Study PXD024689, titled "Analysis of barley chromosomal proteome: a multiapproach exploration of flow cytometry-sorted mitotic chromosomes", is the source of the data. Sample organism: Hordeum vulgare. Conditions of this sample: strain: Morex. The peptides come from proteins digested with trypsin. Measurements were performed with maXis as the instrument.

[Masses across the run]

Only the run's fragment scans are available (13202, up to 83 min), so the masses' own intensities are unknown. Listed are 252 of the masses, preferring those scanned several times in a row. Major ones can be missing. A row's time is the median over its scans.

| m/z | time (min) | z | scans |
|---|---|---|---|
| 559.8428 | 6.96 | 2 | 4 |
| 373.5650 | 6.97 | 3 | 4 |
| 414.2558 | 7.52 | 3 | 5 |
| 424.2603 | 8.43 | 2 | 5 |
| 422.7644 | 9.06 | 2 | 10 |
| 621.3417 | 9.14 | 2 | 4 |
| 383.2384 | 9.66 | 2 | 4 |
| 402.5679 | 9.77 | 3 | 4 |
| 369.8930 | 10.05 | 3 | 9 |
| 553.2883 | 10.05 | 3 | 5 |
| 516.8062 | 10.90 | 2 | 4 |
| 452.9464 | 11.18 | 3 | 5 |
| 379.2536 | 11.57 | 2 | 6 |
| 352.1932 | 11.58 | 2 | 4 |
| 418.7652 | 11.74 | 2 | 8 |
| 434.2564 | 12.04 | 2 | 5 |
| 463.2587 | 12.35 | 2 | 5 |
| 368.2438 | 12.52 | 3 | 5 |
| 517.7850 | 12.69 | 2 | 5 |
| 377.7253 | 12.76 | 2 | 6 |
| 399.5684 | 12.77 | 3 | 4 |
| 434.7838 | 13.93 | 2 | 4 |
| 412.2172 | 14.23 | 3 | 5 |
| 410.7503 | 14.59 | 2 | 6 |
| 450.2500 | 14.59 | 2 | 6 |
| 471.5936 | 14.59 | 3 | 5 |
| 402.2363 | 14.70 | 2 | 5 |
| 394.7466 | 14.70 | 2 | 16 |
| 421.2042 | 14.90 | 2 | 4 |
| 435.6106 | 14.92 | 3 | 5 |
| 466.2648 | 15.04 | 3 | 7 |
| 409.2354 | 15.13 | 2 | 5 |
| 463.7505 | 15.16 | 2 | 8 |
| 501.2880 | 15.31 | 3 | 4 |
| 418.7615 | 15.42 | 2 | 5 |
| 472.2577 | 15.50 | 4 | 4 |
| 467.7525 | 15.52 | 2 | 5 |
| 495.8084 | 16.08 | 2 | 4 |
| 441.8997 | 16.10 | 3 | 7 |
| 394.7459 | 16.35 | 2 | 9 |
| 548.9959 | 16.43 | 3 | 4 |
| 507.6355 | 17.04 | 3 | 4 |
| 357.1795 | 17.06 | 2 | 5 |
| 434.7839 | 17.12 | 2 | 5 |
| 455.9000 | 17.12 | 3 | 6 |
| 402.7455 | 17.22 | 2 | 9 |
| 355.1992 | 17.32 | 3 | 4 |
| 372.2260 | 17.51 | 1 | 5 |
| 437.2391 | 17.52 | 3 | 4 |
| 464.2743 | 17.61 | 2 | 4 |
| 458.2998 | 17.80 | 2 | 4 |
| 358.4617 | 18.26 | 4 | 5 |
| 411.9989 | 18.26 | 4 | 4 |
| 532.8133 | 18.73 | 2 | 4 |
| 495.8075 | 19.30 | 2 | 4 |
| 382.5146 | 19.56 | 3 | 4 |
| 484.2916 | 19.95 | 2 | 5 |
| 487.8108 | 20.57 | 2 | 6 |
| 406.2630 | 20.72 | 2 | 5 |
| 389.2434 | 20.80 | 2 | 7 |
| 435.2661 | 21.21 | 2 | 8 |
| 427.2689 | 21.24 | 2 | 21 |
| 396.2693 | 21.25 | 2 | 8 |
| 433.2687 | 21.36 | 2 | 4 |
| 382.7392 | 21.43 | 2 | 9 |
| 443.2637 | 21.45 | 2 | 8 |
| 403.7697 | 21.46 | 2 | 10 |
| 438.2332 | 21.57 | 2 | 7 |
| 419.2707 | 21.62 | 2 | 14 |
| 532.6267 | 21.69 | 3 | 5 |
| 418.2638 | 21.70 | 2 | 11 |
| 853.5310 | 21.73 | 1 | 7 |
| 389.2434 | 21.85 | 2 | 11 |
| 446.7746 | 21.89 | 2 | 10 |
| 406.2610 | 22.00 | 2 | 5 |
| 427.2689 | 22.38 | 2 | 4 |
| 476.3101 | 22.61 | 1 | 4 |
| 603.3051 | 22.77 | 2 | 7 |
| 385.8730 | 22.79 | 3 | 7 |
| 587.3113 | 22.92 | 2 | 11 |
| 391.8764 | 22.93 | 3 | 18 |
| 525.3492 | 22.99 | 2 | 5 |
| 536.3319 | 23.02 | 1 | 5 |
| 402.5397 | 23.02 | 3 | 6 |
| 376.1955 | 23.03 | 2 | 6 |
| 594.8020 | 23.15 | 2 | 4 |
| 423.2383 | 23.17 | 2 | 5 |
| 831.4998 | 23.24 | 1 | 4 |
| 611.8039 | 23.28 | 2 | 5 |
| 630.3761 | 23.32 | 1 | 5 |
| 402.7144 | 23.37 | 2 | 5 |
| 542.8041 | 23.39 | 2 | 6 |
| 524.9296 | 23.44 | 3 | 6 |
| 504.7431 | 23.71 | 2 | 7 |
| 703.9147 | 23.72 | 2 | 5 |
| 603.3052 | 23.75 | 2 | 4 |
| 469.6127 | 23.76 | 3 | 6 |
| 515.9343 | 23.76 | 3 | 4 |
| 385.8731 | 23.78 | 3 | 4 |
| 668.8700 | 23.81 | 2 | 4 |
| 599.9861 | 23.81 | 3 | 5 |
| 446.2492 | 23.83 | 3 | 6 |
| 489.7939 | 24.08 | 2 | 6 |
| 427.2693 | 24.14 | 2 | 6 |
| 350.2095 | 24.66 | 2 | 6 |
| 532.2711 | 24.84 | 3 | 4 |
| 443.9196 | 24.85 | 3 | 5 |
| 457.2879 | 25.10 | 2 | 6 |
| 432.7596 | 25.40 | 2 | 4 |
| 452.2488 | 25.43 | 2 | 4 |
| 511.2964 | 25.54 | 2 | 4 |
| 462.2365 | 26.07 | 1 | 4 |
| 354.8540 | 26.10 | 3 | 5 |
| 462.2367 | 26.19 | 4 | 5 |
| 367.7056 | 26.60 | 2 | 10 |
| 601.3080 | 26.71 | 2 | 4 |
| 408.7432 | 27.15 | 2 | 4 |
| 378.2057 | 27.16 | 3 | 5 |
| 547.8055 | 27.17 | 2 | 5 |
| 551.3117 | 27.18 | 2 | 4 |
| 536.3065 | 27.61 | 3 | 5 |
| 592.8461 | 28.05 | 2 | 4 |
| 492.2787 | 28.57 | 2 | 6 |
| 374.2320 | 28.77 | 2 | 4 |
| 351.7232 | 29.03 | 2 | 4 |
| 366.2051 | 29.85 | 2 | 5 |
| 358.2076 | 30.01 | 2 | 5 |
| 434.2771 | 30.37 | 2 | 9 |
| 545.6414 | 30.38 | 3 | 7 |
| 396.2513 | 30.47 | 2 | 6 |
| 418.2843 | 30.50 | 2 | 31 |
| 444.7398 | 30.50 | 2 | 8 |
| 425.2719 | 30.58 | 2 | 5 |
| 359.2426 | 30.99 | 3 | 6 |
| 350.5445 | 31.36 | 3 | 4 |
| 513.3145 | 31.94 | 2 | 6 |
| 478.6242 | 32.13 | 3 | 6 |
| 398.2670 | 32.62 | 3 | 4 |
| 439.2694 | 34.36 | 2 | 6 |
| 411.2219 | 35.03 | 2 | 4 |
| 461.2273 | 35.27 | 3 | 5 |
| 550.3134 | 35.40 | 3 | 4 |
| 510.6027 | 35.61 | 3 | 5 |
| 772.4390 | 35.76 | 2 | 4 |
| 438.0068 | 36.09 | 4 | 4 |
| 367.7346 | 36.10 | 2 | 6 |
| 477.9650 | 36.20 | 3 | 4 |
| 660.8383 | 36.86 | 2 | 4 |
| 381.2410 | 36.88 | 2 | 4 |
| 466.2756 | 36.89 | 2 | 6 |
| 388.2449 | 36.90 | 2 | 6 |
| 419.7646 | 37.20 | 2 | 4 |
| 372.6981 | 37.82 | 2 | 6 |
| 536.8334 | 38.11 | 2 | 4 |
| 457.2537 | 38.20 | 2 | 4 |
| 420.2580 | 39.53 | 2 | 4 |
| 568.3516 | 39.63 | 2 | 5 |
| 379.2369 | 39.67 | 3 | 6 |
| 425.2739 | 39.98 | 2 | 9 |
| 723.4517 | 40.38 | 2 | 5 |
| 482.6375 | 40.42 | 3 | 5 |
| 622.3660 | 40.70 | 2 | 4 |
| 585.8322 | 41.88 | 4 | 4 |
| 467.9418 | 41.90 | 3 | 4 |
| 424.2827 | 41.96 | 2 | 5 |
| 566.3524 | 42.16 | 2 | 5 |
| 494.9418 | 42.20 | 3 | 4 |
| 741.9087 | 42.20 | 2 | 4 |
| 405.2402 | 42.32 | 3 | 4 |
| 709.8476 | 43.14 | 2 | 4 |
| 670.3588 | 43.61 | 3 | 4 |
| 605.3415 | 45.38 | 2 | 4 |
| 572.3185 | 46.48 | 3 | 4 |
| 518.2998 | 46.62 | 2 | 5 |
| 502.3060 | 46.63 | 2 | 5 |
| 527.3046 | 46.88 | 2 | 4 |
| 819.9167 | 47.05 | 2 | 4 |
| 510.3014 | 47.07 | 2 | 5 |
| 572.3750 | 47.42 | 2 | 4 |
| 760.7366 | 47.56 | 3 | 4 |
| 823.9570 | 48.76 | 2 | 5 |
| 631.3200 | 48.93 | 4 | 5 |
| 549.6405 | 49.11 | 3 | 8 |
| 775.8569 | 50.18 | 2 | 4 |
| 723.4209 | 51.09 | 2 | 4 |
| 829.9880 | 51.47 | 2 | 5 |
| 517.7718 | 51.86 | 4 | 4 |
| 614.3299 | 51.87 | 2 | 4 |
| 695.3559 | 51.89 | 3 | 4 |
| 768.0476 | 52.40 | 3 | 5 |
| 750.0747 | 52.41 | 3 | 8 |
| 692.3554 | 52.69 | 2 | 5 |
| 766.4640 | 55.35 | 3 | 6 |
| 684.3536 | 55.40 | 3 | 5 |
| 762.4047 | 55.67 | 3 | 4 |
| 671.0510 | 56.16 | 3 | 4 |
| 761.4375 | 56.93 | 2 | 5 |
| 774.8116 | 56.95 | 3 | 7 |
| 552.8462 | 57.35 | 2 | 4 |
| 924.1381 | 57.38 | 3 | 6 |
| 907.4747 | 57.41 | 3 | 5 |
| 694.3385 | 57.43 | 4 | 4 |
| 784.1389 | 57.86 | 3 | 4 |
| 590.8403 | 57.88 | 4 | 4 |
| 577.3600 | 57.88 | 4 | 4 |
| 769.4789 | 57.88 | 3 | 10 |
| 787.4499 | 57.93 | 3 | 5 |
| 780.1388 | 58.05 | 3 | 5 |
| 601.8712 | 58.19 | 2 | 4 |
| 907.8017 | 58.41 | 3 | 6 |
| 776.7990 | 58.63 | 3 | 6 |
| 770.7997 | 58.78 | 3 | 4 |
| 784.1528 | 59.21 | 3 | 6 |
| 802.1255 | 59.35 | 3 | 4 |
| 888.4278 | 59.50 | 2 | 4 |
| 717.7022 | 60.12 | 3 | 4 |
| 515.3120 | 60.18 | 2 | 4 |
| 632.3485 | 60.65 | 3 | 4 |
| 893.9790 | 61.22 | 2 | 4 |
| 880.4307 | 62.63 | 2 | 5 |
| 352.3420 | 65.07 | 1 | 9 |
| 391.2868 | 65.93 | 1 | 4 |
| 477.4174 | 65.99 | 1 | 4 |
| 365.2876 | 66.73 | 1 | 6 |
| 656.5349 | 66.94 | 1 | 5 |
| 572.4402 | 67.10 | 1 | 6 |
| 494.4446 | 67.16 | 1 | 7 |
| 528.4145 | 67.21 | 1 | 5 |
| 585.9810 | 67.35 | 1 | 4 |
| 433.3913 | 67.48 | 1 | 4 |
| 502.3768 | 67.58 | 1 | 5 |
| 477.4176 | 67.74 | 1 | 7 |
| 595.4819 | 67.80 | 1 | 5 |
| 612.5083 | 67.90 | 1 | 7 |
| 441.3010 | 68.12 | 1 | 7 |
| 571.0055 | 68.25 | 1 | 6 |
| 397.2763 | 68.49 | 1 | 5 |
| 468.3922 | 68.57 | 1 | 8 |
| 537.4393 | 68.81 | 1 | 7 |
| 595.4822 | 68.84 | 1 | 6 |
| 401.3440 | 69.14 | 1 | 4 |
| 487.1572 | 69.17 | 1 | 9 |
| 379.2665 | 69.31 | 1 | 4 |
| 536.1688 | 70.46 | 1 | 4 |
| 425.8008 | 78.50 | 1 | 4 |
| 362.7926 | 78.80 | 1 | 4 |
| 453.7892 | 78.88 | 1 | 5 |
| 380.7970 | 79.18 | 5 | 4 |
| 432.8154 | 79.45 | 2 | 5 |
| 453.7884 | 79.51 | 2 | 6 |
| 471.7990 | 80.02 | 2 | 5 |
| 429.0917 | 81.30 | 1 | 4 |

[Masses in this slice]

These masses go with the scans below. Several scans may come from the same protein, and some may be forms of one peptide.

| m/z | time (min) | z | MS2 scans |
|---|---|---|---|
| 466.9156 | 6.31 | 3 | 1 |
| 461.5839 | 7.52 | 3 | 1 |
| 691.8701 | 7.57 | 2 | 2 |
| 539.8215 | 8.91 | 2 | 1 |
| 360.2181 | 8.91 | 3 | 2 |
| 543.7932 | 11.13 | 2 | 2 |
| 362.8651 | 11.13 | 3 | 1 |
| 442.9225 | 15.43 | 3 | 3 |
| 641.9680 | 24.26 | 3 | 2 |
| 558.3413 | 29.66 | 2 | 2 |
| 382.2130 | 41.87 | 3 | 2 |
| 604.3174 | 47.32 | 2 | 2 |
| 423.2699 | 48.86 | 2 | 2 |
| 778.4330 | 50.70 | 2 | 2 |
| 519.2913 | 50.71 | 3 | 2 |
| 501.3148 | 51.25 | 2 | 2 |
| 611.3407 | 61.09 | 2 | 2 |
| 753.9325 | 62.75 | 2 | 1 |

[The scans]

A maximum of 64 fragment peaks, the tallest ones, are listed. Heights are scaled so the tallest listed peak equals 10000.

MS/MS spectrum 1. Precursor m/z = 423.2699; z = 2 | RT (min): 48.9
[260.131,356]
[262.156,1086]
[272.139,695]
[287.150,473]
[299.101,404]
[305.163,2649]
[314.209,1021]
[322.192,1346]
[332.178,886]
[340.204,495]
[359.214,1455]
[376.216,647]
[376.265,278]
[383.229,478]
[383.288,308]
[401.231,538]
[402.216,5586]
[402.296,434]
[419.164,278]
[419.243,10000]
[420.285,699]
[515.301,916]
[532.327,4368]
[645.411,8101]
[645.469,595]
Labelled peaks:
322.19,y2
419.24,y3
532.33,y4
645.41,y5
314.21,b3
305.16,y2-NH3
401.23,y3-H2O
402.22,y3-NH3
515.30,y4-NH3
Peptide: SLLIPFR (0.99)

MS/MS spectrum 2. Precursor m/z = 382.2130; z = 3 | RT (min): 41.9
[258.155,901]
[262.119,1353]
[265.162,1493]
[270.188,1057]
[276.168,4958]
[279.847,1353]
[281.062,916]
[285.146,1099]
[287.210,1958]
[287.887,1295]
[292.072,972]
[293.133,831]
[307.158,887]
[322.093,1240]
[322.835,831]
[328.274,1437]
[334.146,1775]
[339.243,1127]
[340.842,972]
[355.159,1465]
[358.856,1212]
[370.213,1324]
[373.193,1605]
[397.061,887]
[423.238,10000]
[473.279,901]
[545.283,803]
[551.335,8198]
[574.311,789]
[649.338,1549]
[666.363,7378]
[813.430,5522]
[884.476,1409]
Labelled peaks:
276.17,y2
423.24,y3
551.34,y4
666.36,y5
813.43,y6
884.48,y7
258.16,y2-H2O
649.34,y5-NH3
Peptide: IFAFDKFTR (0.99)

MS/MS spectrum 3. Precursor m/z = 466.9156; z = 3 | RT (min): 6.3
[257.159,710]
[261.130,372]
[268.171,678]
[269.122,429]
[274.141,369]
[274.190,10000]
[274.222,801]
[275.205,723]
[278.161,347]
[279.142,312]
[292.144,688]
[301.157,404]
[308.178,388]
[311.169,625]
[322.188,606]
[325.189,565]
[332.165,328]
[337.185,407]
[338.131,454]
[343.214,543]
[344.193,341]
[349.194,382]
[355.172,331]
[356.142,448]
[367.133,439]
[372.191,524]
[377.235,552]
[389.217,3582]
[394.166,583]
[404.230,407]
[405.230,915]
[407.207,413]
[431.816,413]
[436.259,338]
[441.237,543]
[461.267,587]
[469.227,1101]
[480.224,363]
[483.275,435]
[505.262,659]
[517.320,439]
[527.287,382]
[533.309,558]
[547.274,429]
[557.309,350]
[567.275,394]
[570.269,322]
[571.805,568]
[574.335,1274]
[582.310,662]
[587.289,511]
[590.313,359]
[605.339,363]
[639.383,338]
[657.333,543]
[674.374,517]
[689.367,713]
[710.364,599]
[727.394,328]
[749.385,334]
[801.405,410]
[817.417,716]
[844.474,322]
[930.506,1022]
Labelled peaks:
274.19,y2
389.22,y3
517.32,y4
574.34,y5
689.37,y6
817.42,y7
930.51,y8
261.13,b2
332.17,b3
469.23,b4
582.31,b5
710.36,b6
257.16,y2-NH3
372.19,y3-NH3
557.31,y5-NH3
405.23,b4-CH4SO
322.19,int(AHL)
356.14,int(M[Oxidation]AH)
Peptide: IM[Oxidation]AHLQDGKDVR (0.99)

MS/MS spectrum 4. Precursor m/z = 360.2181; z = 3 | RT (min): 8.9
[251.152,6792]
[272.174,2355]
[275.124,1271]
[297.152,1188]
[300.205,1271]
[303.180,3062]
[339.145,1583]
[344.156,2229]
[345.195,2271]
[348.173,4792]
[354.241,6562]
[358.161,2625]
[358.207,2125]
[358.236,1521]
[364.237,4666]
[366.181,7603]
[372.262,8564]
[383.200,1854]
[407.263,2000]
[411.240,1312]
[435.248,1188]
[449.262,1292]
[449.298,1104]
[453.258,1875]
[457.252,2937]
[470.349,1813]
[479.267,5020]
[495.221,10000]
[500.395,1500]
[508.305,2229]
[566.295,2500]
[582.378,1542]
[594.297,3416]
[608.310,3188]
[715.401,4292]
Labelled peaks:
372.26,y3
715.40,y6
358.21,y6++
251.15,b2
364.24,b3
479.27,b4
608.31,b5
358.16,int(LDE)
366.18,int(HLD)
495.22,int(HLDE)
Peptide: LHLDEVKPK (0.85); else another sequence or form (0.15)

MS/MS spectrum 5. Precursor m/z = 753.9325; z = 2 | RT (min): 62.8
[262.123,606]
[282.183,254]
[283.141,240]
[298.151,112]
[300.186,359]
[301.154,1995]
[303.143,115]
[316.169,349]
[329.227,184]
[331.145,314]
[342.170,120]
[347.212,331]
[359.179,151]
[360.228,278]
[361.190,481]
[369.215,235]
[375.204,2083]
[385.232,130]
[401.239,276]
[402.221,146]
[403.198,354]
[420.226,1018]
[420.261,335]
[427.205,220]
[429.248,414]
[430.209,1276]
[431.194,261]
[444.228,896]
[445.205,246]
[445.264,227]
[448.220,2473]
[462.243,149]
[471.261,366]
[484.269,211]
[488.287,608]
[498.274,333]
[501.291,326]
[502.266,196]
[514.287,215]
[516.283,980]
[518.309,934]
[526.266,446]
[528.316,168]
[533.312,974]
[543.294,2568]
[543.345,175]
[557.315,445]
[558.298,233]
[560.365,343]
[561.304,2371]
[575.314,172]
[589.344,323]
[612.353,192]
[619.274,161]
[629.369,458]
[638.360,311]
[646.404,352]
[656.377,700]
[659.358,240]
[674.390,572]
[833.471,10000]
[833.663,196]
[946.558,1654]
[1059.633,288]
Labelled peaks:
518.31,y4
589.34,y5
833.47,y7
946.56,y8
1059.63,y9
301.15,b3
448.22,b4
561.30,b5
674.39,b6
501.29,y4-NH3
283.14,b3-H2O
430.21,b4-H2O
431.19,b4-NH3
543.29,b5-H2O
656.38,b6-H2O
420.23,a4
533.31,a5
316.17,int(PFA)
361.19,int(VNF)
375.20,int(NFL)
429.25,int(IPFA)
488.29,int(NFLI)
659.36,int(PFAPFV)
Peptide: SVNFLIPFAPFVR (0.99)

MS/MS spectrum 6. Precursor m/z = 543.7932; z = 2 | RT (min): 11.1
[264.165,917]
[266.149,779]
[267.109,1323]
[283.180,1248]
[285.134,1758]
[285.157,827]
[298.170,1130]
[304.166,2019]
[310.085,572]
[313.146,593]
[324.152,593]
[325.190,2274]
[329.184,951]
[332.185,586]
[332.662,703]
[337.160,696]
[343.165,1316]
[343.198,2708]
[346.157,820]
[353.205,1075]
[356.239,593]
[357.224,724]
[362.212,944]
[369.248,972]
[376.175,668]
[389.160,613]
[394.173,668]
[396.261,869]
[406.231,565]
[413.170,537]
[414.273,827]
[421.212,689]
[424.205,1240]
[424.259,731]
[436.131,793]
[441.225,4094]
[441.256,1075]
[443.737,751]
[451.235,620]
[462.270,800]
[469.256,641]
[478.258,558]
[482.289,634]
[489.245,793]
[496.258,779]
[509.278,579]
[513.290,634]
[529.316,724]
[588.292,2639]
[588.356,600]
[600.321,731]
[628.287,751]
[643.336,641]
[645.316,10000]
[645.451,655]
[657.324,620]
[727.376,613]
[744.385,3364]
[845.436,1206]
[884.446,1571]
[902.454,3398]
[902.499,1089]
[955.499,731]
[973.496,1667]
Labelled peaks:
304.17,y2
441.23,y3
588.29,y4
645.32,y5
744.39,y6
845.44,y7
902.45,y8
973.50,y9
343.20,b4
628.29,y5-NH3
884.45,y8-H2O
325.19,b4-H2O
424.26,b5-H2O
267.11,int(HE)
329.18,int(AGTV)
Peptide: LAGTVGFHER (0.99)

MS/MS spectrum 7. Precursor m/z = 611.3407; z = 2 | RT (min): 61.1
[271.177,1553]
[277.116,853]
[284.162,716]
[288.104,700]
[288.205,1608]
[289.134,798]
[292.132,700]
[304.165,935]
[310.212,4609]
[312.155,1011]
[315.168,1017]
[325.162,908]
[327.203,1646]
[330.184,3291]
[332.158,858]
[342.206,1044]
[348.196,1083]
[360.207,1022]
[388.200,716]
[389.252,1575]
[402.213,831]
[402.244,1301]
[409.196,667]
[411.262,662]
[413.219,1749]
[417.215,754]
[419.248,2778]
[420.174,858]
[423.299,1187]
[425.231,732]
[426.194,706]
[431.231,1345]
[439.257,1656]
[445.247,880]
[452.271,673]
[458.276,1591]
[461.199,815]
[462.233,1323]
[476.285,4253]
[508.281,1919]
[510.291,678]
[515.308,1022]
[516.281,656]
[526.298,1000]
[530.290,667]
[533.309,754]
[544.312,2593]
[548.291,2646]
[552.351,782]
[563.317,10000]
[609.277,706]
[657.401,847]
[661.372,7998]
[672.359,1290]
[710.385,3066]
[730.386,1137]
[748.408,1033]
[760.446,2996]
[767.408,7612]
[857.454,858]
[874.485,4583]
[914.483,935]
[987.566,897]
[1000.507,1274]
Labelled peaks:
419.25,y3
548.29,y4
661.37,y5
760.45,y6
874.49,y7
987.57,y8
348.20,b3
462.23,b4
289.13,y2-NH3
402.21,y3-NH3
857.45,y7-NH3
330.18,b3-H2O
315.17,int(SIN)
327.20,int(INV)
342.21,int(VLE)
Peptide: FSINVLELMR (0.99)

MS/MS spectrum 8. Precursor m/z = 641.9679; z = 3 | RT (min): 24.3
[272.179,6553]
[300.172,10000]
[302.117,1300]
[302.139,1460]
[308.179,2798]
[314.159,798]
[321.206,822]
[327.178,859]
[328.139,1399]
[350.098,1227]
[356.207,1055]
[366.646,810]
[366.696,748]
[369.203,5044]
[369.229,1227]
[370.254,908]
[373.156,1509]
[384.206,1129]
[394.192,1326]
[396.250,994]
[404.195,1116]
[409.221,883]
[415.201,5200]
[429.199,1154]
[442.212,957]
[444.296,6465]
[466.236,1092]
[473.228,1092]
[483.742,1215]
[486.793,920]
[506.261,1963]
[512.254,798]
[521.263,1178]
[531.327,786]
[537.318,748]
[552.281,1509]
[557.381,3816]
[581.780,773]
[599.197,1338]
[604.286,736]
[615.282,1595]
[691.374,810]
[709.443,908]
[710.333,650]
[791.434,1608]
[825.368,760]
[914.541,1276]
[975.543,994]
Labelled peaks:
369.20,y3
506.26,y4
791.43,y7
300.17,b2
415.20,b3
615.28,b5
272.18,a2
302.14,int(AET)
373.16,int(WDA)
409.22,int(TLHG)
Peptide: LWDAETGAC[Carbamidomethyl]EATLHGHR (0.90)

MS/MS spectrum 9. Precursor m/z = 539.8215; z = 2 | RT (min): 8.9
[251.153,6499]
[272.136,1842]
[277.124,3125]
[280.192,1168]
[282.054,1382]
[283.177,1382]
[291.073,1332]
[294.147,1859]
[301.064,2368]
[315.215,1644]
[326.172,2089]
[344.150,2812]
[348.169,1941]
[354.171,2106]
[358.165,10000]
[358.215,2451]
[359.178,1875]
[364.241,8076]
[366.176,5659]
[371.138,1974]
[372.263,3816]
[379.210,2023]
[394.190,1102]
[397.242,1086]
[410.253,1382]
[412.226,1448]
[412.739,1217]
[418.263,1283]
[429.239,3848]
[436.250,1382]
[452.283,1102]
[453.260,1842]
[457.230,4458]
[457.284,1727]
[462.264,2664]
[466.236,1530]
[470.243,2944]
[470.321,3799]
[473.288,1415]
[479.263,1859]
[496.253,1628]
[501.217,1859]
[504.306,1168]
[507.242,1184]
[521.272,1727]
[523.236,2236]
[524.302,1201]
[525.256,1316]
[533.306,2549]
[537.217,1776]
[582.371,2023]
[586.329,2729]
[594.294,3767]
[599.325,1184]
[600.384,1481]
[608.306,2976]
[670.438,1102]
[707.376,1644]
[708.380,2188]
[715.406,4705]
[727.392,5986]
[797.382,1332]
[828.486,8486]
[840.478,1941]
Same neutral mass as scan 4, at another charge and at about the same time. Shared peaks include that scan's b2, b3, b4, b5, y3 and y6.
Labelled peaks:
372.26,y3
600.38,y5
715.41,y6
828.49,y7
251.15,b2
364.24,b3
479.26,b4
608.31,b5
707.38,b6
582.37,y5-H2O
358.17,int(LDE)
457.23,int(LDEV)
Peptide: LHLDEVKPK (0.95)

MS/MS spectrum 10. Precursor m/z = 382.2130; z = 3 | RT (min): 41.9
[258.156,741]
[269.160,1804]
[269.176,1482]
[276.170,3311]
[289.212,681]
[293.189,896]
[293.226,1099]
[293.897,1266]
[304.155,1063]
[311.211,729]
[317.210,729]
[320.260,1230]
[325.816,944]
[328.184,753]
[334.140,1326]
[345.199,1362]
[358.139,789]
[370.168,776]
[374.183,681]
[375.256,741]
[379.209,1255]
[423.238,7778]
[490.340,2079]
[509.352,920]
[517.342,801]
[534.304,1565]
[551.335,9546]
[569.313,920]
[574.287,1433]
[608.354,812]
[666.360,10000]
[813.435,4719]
The same precursor as scan 2 and at about the same time. The peaks in common include that scan's y2, y3, y4, y5 and y6.
Labelled peaks:
276.17,y2
423.24,y3
551.34,y4
666.36,y5
813.44,y6
258.16,y2-H2O
534.30,y4-NH3
334.14,int(AFD)
Peptide: IFAFDKFTR (0.99)

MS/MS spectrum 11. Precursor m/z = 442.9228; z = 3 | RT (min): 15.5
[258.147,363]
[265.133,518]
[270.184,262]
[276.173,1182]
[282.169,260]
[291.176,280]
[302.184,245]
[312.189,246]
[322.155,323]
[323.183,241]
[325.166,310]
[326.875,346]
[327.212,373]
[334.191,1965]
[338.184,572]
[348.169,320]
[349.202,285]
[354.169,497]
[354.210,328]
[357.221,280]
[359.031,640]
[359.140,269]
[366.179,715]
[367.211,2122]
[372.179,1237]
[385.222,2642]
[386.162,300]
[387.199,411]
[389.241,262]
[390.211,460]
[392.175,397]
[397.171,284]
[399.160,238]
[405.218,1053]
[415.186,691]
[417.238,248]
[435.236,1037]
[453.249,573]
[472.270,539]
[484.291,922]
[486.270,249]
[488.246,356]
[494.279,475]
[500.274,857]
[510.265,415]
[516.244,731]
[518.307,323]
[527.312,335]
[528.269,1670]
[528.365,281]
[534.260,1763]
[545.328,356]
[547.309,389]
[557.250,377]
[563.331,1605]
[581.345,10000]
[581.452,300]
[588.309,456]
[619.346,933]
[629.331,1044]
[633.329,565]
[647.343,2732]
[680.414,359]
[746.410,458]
Labelled peaks:
385.22,y3
484.29,y4
581.35,y5
291.18,y5++
680.41,y6
276.17,b2
405.22,b3
534.26,b4
647.34,b5
746.41,b6
367.21,y3-H2O
563.33,y5-H2O
282.17,y5-H2O++
516.24,b4-H2O
629.33,b5-H2O
619.35,a5
258.15,int(KE)
334.19,int(PVH)
338.18,int(VHT)
354.17,int(EEI-H2O)
372.18,int(EEI)
435.24,int(PVHT)
500.27,int(KEEI)
Peptide: FKEEIVPVHTK (0.99)

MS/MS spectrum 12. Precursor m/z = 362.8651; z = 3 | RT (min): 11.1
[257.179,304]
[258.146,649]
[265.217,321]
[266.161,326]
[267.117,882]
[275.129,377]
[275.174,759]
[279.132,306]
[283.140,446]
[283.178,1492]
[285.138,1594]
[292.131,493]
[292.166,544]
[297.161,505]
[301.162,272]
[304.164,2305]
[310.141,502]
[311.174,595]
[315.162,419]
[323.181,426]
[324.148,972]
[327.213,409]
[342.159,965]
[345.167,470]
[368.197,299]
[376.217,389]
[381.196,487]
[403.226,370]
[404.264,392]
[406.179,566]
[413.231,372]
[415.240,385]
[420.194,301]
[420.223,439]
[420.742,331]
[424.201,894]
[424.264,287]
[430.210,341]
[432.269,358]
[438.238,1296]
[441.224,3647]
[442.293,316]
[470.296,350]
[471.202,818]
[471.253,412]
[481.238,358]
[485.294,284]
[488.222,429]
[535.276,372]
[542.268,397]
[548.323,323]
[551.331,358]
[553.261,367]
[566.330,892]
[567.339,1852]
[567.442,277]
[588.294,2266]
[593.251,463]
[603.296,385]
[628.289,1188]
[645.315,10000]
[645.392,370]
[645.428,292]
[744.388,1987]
Same neutral mass as scan 6, in a different charge state and at about the same time. Shared peaks include scan 6's y2, y3, y4, y5 and y6.
Labelled peaks:
304.16,y2
441.22,y3
588.29,y4
645.32,y5
744.39,y6
424.20,y3-NH3
628.29,y5-NH3
424.26,b5-H2O
258.15,int(GTV)
285.14,int(FH)
342.16,int(GFH)
471.20,int(GFHE)
Peptide: LAGTVGFHER (0.99)

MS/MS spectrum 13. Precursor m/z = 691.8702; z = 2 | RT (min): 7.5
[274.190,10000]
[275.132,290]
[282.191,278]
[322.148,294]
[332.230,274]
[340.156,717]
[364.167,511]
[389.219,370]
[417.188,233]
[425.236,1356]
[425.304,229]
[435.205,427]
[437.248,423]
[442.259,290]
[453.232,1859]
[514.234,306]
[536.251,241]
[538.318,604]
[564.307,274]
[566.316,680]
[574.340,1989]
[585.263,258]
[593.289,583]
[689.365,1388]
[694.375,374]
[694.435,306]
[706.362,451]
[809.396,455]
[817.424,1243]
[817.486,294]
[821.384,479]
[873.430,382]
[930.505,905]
Compared with scan 3, the neutral mass is about 16.00 Da lighter. Recurring here: that scan's y2, y3, y5, y6, y7 and y8. Shifted by that mass: that scan's b4 to 453.23, b5 to 566.32, b6 to 694.38.
Labelled peaks:
274.19,y2
389.22,y3
574.34,y5
689.37,y6
817.42,y7
930.51,y8
453.23,b4
566.32,b5
694.38,b6
809.40,b7
425.24,a4
538.32,a5
Peptide: IMAHLQDGKDVR (0.99)

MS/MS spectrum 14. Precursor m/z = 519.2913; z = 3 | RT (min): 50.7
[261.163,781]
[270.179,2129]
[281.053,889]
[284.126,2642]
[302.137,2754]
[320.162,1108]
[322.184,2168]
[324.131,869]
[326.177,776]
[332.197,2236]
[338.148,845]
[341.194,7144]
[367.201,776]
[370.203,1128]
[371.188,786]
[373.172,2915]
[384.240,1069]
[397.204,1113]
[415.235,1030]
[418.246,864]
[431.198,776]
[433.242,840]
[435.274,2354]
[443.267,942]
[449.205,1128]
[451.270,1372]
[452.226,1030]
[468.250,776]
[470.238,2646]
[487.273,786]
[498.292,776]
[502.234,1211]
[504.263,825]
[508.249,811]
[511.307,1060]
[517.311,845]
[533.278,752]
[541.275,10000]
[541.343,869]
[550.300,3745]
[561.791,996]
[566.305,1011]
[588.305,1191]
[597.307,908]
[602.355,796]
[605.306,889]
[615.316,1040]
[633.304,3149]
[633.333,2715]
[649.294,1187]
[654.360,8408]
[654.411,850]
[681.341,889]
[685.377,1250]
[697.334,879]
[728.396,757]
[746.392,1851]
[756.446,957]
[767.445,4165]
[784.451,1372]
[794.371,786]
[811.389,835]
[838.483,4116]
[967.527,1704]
Labelled peaks:
341.19,y3
470.24,y4
541.28,y5
654.36,y6
767.45,y7
838.48,y8
967.53,y9
452.23,y4-H2O
561.79,y11-NH3++
284.13,int(ATE-H2O)
302.14,int(ATE)
320.16,int(FAT)
324.13,int(EHG)
332.20,int(LFA)
338.15,int(AEH)
373.17,int(ATEA)
449.21,int(FATE)
Peptide: GVLFATEALLAEHGK (0.99)

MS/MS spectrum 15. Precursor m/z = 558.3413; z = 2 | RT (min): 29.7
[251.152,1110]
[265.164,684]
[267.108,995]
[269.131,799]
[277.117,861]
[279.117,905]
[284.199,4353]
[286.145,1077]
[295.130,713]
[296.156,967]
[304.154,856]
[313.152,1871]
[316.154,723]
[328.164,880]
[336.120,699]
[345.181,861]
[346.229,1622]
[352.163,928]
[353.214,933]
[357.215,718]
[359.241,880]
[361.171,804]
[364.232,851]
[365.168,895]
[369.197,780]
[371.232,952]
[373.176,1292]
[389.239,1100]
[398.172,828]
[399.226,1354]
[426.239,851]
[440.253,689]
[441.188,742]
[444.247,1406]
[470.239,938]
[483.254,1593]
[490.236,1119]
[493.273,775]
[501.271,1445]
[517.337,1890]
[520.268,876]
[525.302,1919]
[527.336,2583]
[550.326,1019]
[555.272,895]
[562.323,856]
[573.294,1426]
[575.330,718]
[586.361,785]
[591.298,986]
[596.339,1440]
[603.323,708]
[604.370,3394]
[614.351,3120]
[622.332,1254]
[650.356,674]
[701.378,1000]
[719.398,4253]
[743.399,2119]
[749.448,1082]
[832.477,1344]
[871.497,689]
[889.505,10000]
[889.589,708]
Labelled peaks:
389.24,y3
517.34,y4
604.37,y5
719.40,y6
832.48,y7
889.51,y8
284.20,b3
371.23,y3-H2O
586.36,y5-H2O
871.50,y8-H2O
316.15,int(LDS)
373.18,int(GLDS)
399.23,int(LGLD)
444.25,int(LDSK)
Peptide: LLGLDSKLEK (0.99)

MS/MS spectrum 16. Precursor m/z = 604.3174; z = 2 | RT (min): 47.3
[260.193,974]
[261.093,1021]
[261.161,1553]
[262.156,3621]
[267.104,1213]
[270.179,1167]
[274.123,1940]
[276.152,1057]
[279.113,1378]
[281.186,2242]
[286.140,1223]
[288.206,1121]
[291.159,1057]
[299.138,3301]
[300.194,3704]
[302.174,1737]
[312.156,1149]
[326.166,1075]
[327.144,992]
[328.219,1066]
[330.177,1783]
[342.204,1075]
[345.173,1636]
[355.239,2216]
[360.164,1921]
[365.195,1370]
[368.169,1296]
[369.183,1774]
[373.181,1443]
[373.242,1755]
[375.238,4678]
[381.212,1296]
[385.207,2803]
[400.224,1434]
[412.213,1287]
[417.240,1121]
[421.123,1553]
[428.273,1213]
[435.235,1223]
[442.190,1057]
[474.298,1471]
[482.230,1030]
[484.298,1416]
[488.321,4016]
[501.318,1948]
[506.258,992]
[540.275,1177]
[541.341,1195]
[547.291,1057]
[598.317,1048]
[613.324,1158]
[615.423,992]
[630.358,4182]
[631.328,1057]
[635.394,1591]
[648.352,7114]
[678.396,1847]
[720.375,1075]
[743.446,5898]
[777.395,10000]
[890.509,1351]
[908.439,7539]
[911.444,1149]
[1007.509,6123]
Labelled peaks:
262.16,y2
375.24,y3
488.32,y4
648.35,y5
777.40,y6
908.44,y7
1007.51,y8
300.19,b3
631.33,y5-NH3
360.16,int(VME)
421.12,int(MEC[Carbamidomethyl])
Peptide: SIVMEC[Carbamidomethyl]LLSR (0.99)

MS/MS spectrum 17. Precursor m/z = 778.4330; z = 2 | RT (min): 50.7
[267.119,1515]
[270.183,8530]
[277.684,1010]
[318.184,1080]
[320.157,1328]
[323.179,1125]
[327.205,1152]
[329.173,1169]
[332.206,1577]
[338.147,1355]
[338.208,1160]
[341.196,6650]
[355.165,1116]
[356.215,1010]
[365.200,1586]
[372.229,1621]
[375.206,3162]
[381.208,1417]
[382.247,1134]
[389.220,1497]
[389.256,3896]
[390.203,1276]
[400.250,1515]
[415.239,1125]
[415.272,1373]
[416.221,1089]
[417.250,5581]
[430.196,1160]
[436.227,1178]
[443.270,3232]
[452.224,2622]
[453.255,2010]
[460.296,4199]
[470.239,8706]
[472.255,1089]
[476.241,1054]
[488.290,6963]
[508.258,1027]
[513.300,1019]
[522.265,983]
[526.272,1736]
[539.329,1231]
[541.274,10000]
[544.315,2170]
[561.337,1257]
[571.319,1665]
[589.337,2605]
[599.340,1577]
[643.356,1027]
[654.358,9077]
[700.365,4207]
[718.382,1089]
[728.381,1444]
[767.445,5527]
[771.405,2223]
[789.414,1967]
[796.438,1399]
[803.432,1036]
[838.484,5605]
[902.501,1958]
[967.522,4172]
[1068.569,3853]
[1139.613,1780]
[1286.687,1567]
Same neutral mass as scan 14, at another charge and at about the same time. The peaks in common include scan 14's y3, y4, y5, y6, y7, y8 and y9.
Labelled peaks:
341.20,y3
470.24,y4
541.27,y5
654.36,y6
767.45,y7
838.48,y8
967.52,y9
1068.57,y10
1139.61,y11
1286.69,y12
270.18,b3
417.25,b4
488.29,b5
589.34,b6
718.38,b7
789.41,b8
902.50,b9
452.22,y4-H2O
526.27,y10-NH3++
571.32,b6-H2O
700.37,b7-H2O
771.41,b8-H2O
389.26,a4
460.30,a5
338.15,int(AEH)
Peptide: GVLFATEALLAEHGK (0.99)

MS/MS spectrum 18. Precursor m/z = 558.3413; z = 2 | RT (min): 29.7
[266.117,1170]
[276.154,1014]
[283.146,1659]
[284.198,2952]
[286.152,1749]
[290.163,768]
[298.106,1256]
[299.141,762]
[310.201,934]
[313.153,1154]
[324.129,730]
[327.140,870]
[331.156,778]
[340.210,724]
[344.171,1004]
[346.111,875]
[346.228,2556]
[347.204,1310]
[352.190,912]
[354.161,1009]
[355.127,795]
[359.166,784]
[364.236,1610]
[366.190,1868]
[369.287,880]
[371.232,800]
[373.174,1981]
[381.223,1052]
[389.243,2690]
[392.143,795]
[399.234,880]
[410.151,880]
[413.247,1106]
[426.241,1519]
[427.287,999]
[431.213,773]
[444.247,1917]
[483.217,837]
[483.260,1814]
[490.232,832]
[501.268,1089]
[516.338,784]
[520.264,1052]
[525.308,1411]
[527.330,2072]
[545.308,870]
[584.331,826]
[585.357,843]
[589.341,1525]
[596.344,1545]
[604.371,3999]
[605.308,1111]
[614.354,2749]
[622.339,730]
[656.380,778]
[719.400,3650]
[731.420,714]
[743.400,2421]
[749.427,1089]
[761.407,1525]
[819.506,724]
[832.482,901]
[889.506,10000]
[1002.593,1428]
Same precursor as scan 15 and at about the same time. Shared peaks include scan 15's b3, y3, y5, y6, y7 and y8.
Labelled peaks:
276.15,y2
389.24,y3
604.37,y5
719.40,y6
832.48,y7
889.51,y8
1002.59,y9
284.20,b3
371.23,y3-H2O
373.17,int(GLDS)
444.25,int(LDSK)
Peptide: LLGLDSKLEK (0.99)

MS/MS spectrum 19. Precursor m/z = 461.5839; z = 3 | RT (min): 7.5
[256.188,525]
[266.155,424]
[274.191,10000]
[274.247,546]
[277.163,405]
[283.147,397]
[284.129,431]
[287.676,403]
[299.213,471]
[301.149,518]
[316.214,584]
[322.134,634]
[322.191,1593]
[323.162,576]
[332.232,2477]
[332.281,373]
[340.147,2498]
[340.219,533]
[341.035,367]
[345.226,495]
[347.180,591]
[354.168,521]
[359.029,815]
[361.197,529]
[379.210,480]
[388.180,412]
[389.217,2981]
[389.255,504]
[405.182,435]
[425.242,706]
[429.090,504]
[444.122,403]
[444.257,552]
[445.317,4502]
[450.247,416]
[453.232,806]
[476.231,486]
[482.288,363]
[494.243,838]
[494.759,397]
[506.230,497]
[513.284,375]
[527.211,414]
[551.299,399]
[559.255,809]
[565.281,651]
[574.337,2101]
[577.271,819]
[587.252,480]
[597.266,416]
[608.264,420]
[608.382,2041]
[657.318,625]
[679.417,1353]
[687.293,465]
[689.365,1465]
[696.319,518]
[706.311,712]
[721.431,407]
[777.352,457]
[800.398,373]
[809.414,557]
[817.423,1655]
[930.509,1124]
Same neutral mass as scan 13, at another charge and at about the same time. The peaks in common include scan 13's b4, y2, y3, y5, y6, y7 and y8.
Labelled peaks:
274.19,y2
389.22,y3
574.34,y5
689.37,y6
817.42,y7
930.51,y8
453.23,b4
800.40,y7-NH3
322.19,int(AHL)
340.15,int(MAH)
379.21,int(HLQ)
450.25,int(AHLQ)
494.24,int(HLQD)
Peptide: IMAHLQDGKDVR (0.99)

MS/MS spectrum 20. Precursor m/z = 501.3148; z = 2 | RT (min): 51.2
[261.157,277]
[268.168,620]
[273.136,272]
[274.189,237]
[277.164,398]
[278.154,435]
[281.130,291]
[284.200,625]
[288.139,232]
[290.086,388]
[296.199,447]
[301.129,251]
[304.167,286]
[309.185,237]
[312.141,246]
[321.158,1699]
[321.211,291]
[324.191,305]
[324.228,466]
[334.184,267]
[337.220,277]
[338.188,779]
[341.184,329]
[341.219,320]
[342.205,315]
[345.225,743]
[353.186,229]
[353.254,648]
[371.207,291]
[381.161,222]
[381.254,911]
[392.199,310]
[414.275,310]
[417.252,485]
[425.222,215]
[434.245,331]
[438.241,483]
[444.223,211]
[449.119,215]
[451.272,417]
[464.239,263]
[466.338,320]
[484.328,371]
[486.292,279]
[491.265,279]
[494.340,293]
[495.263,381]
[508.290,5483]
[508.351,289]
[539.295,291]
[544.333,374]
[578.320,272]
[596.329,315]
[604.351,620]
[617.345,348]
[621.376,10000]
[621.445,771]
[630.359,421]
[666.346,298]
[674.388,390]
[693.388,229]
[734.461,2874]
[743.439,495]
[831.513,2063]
Labelled peaks:
338.19,y2
451.27,y3
508.29,y4
621.38,y5
734.46,y6
831.51,y7
268.17,b3
381.25,b4
494.34,b5
321.16,y2-NH3
434.25,y3-NH3
491.27,y4-NH3
604.35,y5-NH3
284.20,int(ILG)
Peptide: GLPILGIYR (0.99)

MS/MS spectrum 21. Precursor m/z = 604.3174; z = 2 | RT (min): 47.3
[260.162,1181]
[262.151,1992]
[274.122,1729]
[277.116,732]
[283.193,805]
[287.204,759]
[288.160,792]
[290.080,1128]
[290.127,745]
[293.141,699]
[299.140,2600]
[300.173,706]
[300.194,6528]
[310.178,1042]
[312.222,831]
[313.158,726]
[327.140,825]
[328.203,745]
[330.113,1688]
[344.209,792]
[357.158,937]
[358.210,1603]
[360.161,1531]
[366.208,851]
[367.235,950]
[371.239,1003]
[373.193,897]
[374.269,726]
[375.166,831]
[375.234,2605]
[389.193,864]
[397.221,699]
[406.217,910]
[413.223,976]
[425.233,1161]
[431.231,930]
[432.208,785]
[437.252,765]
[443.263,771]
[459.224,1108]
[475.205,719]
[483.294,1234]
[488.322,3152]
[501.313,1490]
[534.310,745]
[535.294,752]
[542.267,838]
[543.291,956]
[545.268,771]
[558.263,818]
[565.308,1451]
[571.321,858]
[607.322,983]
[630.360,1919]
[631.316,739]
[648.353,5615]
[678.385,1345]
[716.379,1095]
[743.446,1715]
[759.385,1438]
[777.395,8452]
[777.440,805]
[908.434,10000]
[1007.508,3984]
The same precursor as scan 16 and at about the same time. The peaks in common include that scan's b3, y2, y3, y4, y5, y6, y7 and y8.
Labelled peaks:
262.15,y2
375.23,y3
488.32,y4
648.35,y5
777.40,y6
389.19,y6++
908.43,y7
1007.51,y8
300.19,b3
431.23,b4
358.21,y3-NH3
631.32,y5-NH3
759.39,y6-H2O
413.22,b4-H2O
542.27,b5-H2O
274.12,int(C[Carbamidomethyl]L)
290.08,int(EC[Carbamidomethyl])
360.16,int(VME)
Peptide: SIVMEC[Carbamidomethyl]LLSR (0.99)

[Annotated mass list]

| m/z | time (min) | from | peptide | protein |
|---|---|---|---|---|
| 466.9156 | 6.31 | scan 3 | IM[Oxidation]AHLQDGKDVR | Obg-like ATPase 1 (A0A8I6XS73) |
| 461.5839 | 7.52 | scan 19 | IMAHLQDGKDVR | Obg-like ATPase 1 (A0A8I6XS73) |
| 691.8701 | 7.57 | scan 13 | IMAHLQDGKDVR | Obg-like ATPase 1 (A0A8I6XS73) |
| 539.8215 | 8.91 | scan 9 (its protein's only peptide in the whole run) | LHLDEVKPK | CobW C-terminal domain-containing protein (A0A8I6YGD1) (rests on one peptide) |
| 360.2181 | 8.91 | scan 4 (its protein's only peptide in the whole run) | LHLDEVKPK | CobW C-terminal domain-containing protein (A0A8I6YGD1) (rests on one peptide) |
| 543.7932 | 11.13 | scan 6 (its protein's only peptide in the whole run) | LAGTVGFHER | Altered inheritance of mitochondria protein 32 (A0A8I6X3G0) (rests on one peptide) |
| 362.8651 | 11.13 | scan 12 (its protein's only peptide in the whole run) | LAGTVGFHER | Altered inheritance of mitochondria protein 32 (A0A8I6X3G0) (rests on one peptide) |
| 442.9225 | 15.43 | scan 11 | FKEEIVPVHTK | acetyl-CoA C-acyltransferase (A0A8I6WFG3) |
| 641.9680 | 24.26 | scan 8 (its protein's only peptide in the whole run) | LWDAETGAC[Carbamidomethyl]EATLHGHR | Small-subunit processome Utp12 domain-containing protein (A0A8I6XII0) (rests on one peptide) |
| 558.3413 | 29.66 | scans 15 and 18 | LLGLDSKLEK | Glutamate dehydrogenase (F2E0P9) |
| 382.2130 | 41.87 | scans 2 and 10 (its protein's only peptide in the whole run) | IFAFDKFTR | Bms1-type G domain-containing protein (A0A8I6YFP2) (rests on one peptide) |
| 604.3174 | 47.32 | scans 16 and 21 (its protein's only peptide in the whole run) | SIVMEC[Carbamidomethyl]LLSR | Metal-dependent protein hydrolase (A0A8I6Z2Q4) (rests on one peptide) |
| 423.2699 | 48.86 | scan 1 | SLLIPFR | Glutamate dehydrogenase (F2E0P9) |
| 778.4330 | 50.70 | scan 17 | GVLFATEALLAEHGK | Glutamate dehydrogenase (F2E0P9) |
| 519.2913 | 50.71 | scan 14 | GVLFATEALLAEHGK | Glutamate dehydrogenase (F2E0P9) |
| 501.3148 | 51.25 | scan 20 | GLPILGIYR | acetyl-CoA C-acyltransferase (A0A8I6WFG3) |
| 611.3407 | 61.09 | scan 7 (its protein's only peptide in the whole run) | FSINVLELMR | Signal recognition particle subunit SRP68 (F2DT12) (rests on one peptide) |
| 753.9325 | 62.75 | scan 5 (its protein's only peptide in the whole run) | SVNFLIPFAPFVR | Core Histone H2A/H2B/H3 domain-containing protein (A0A8I6WKK0) (rests on one peptide) |

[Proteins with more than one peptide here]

- Scans 1, 14, 15, 17 and 18: 3 peptides of Glutamate dehydrogenase (LOC123452653, F2E0P9). These scans cover residues 17-33 and 188-202 of its 411 residues.
- Scans 11 and 20: 2 peptides of acetyl-CoA C-acyltransferase (LOC123430174, A0A8I6WFG3). These scans cover residues 233-243 and 312-320 of its 461 residues.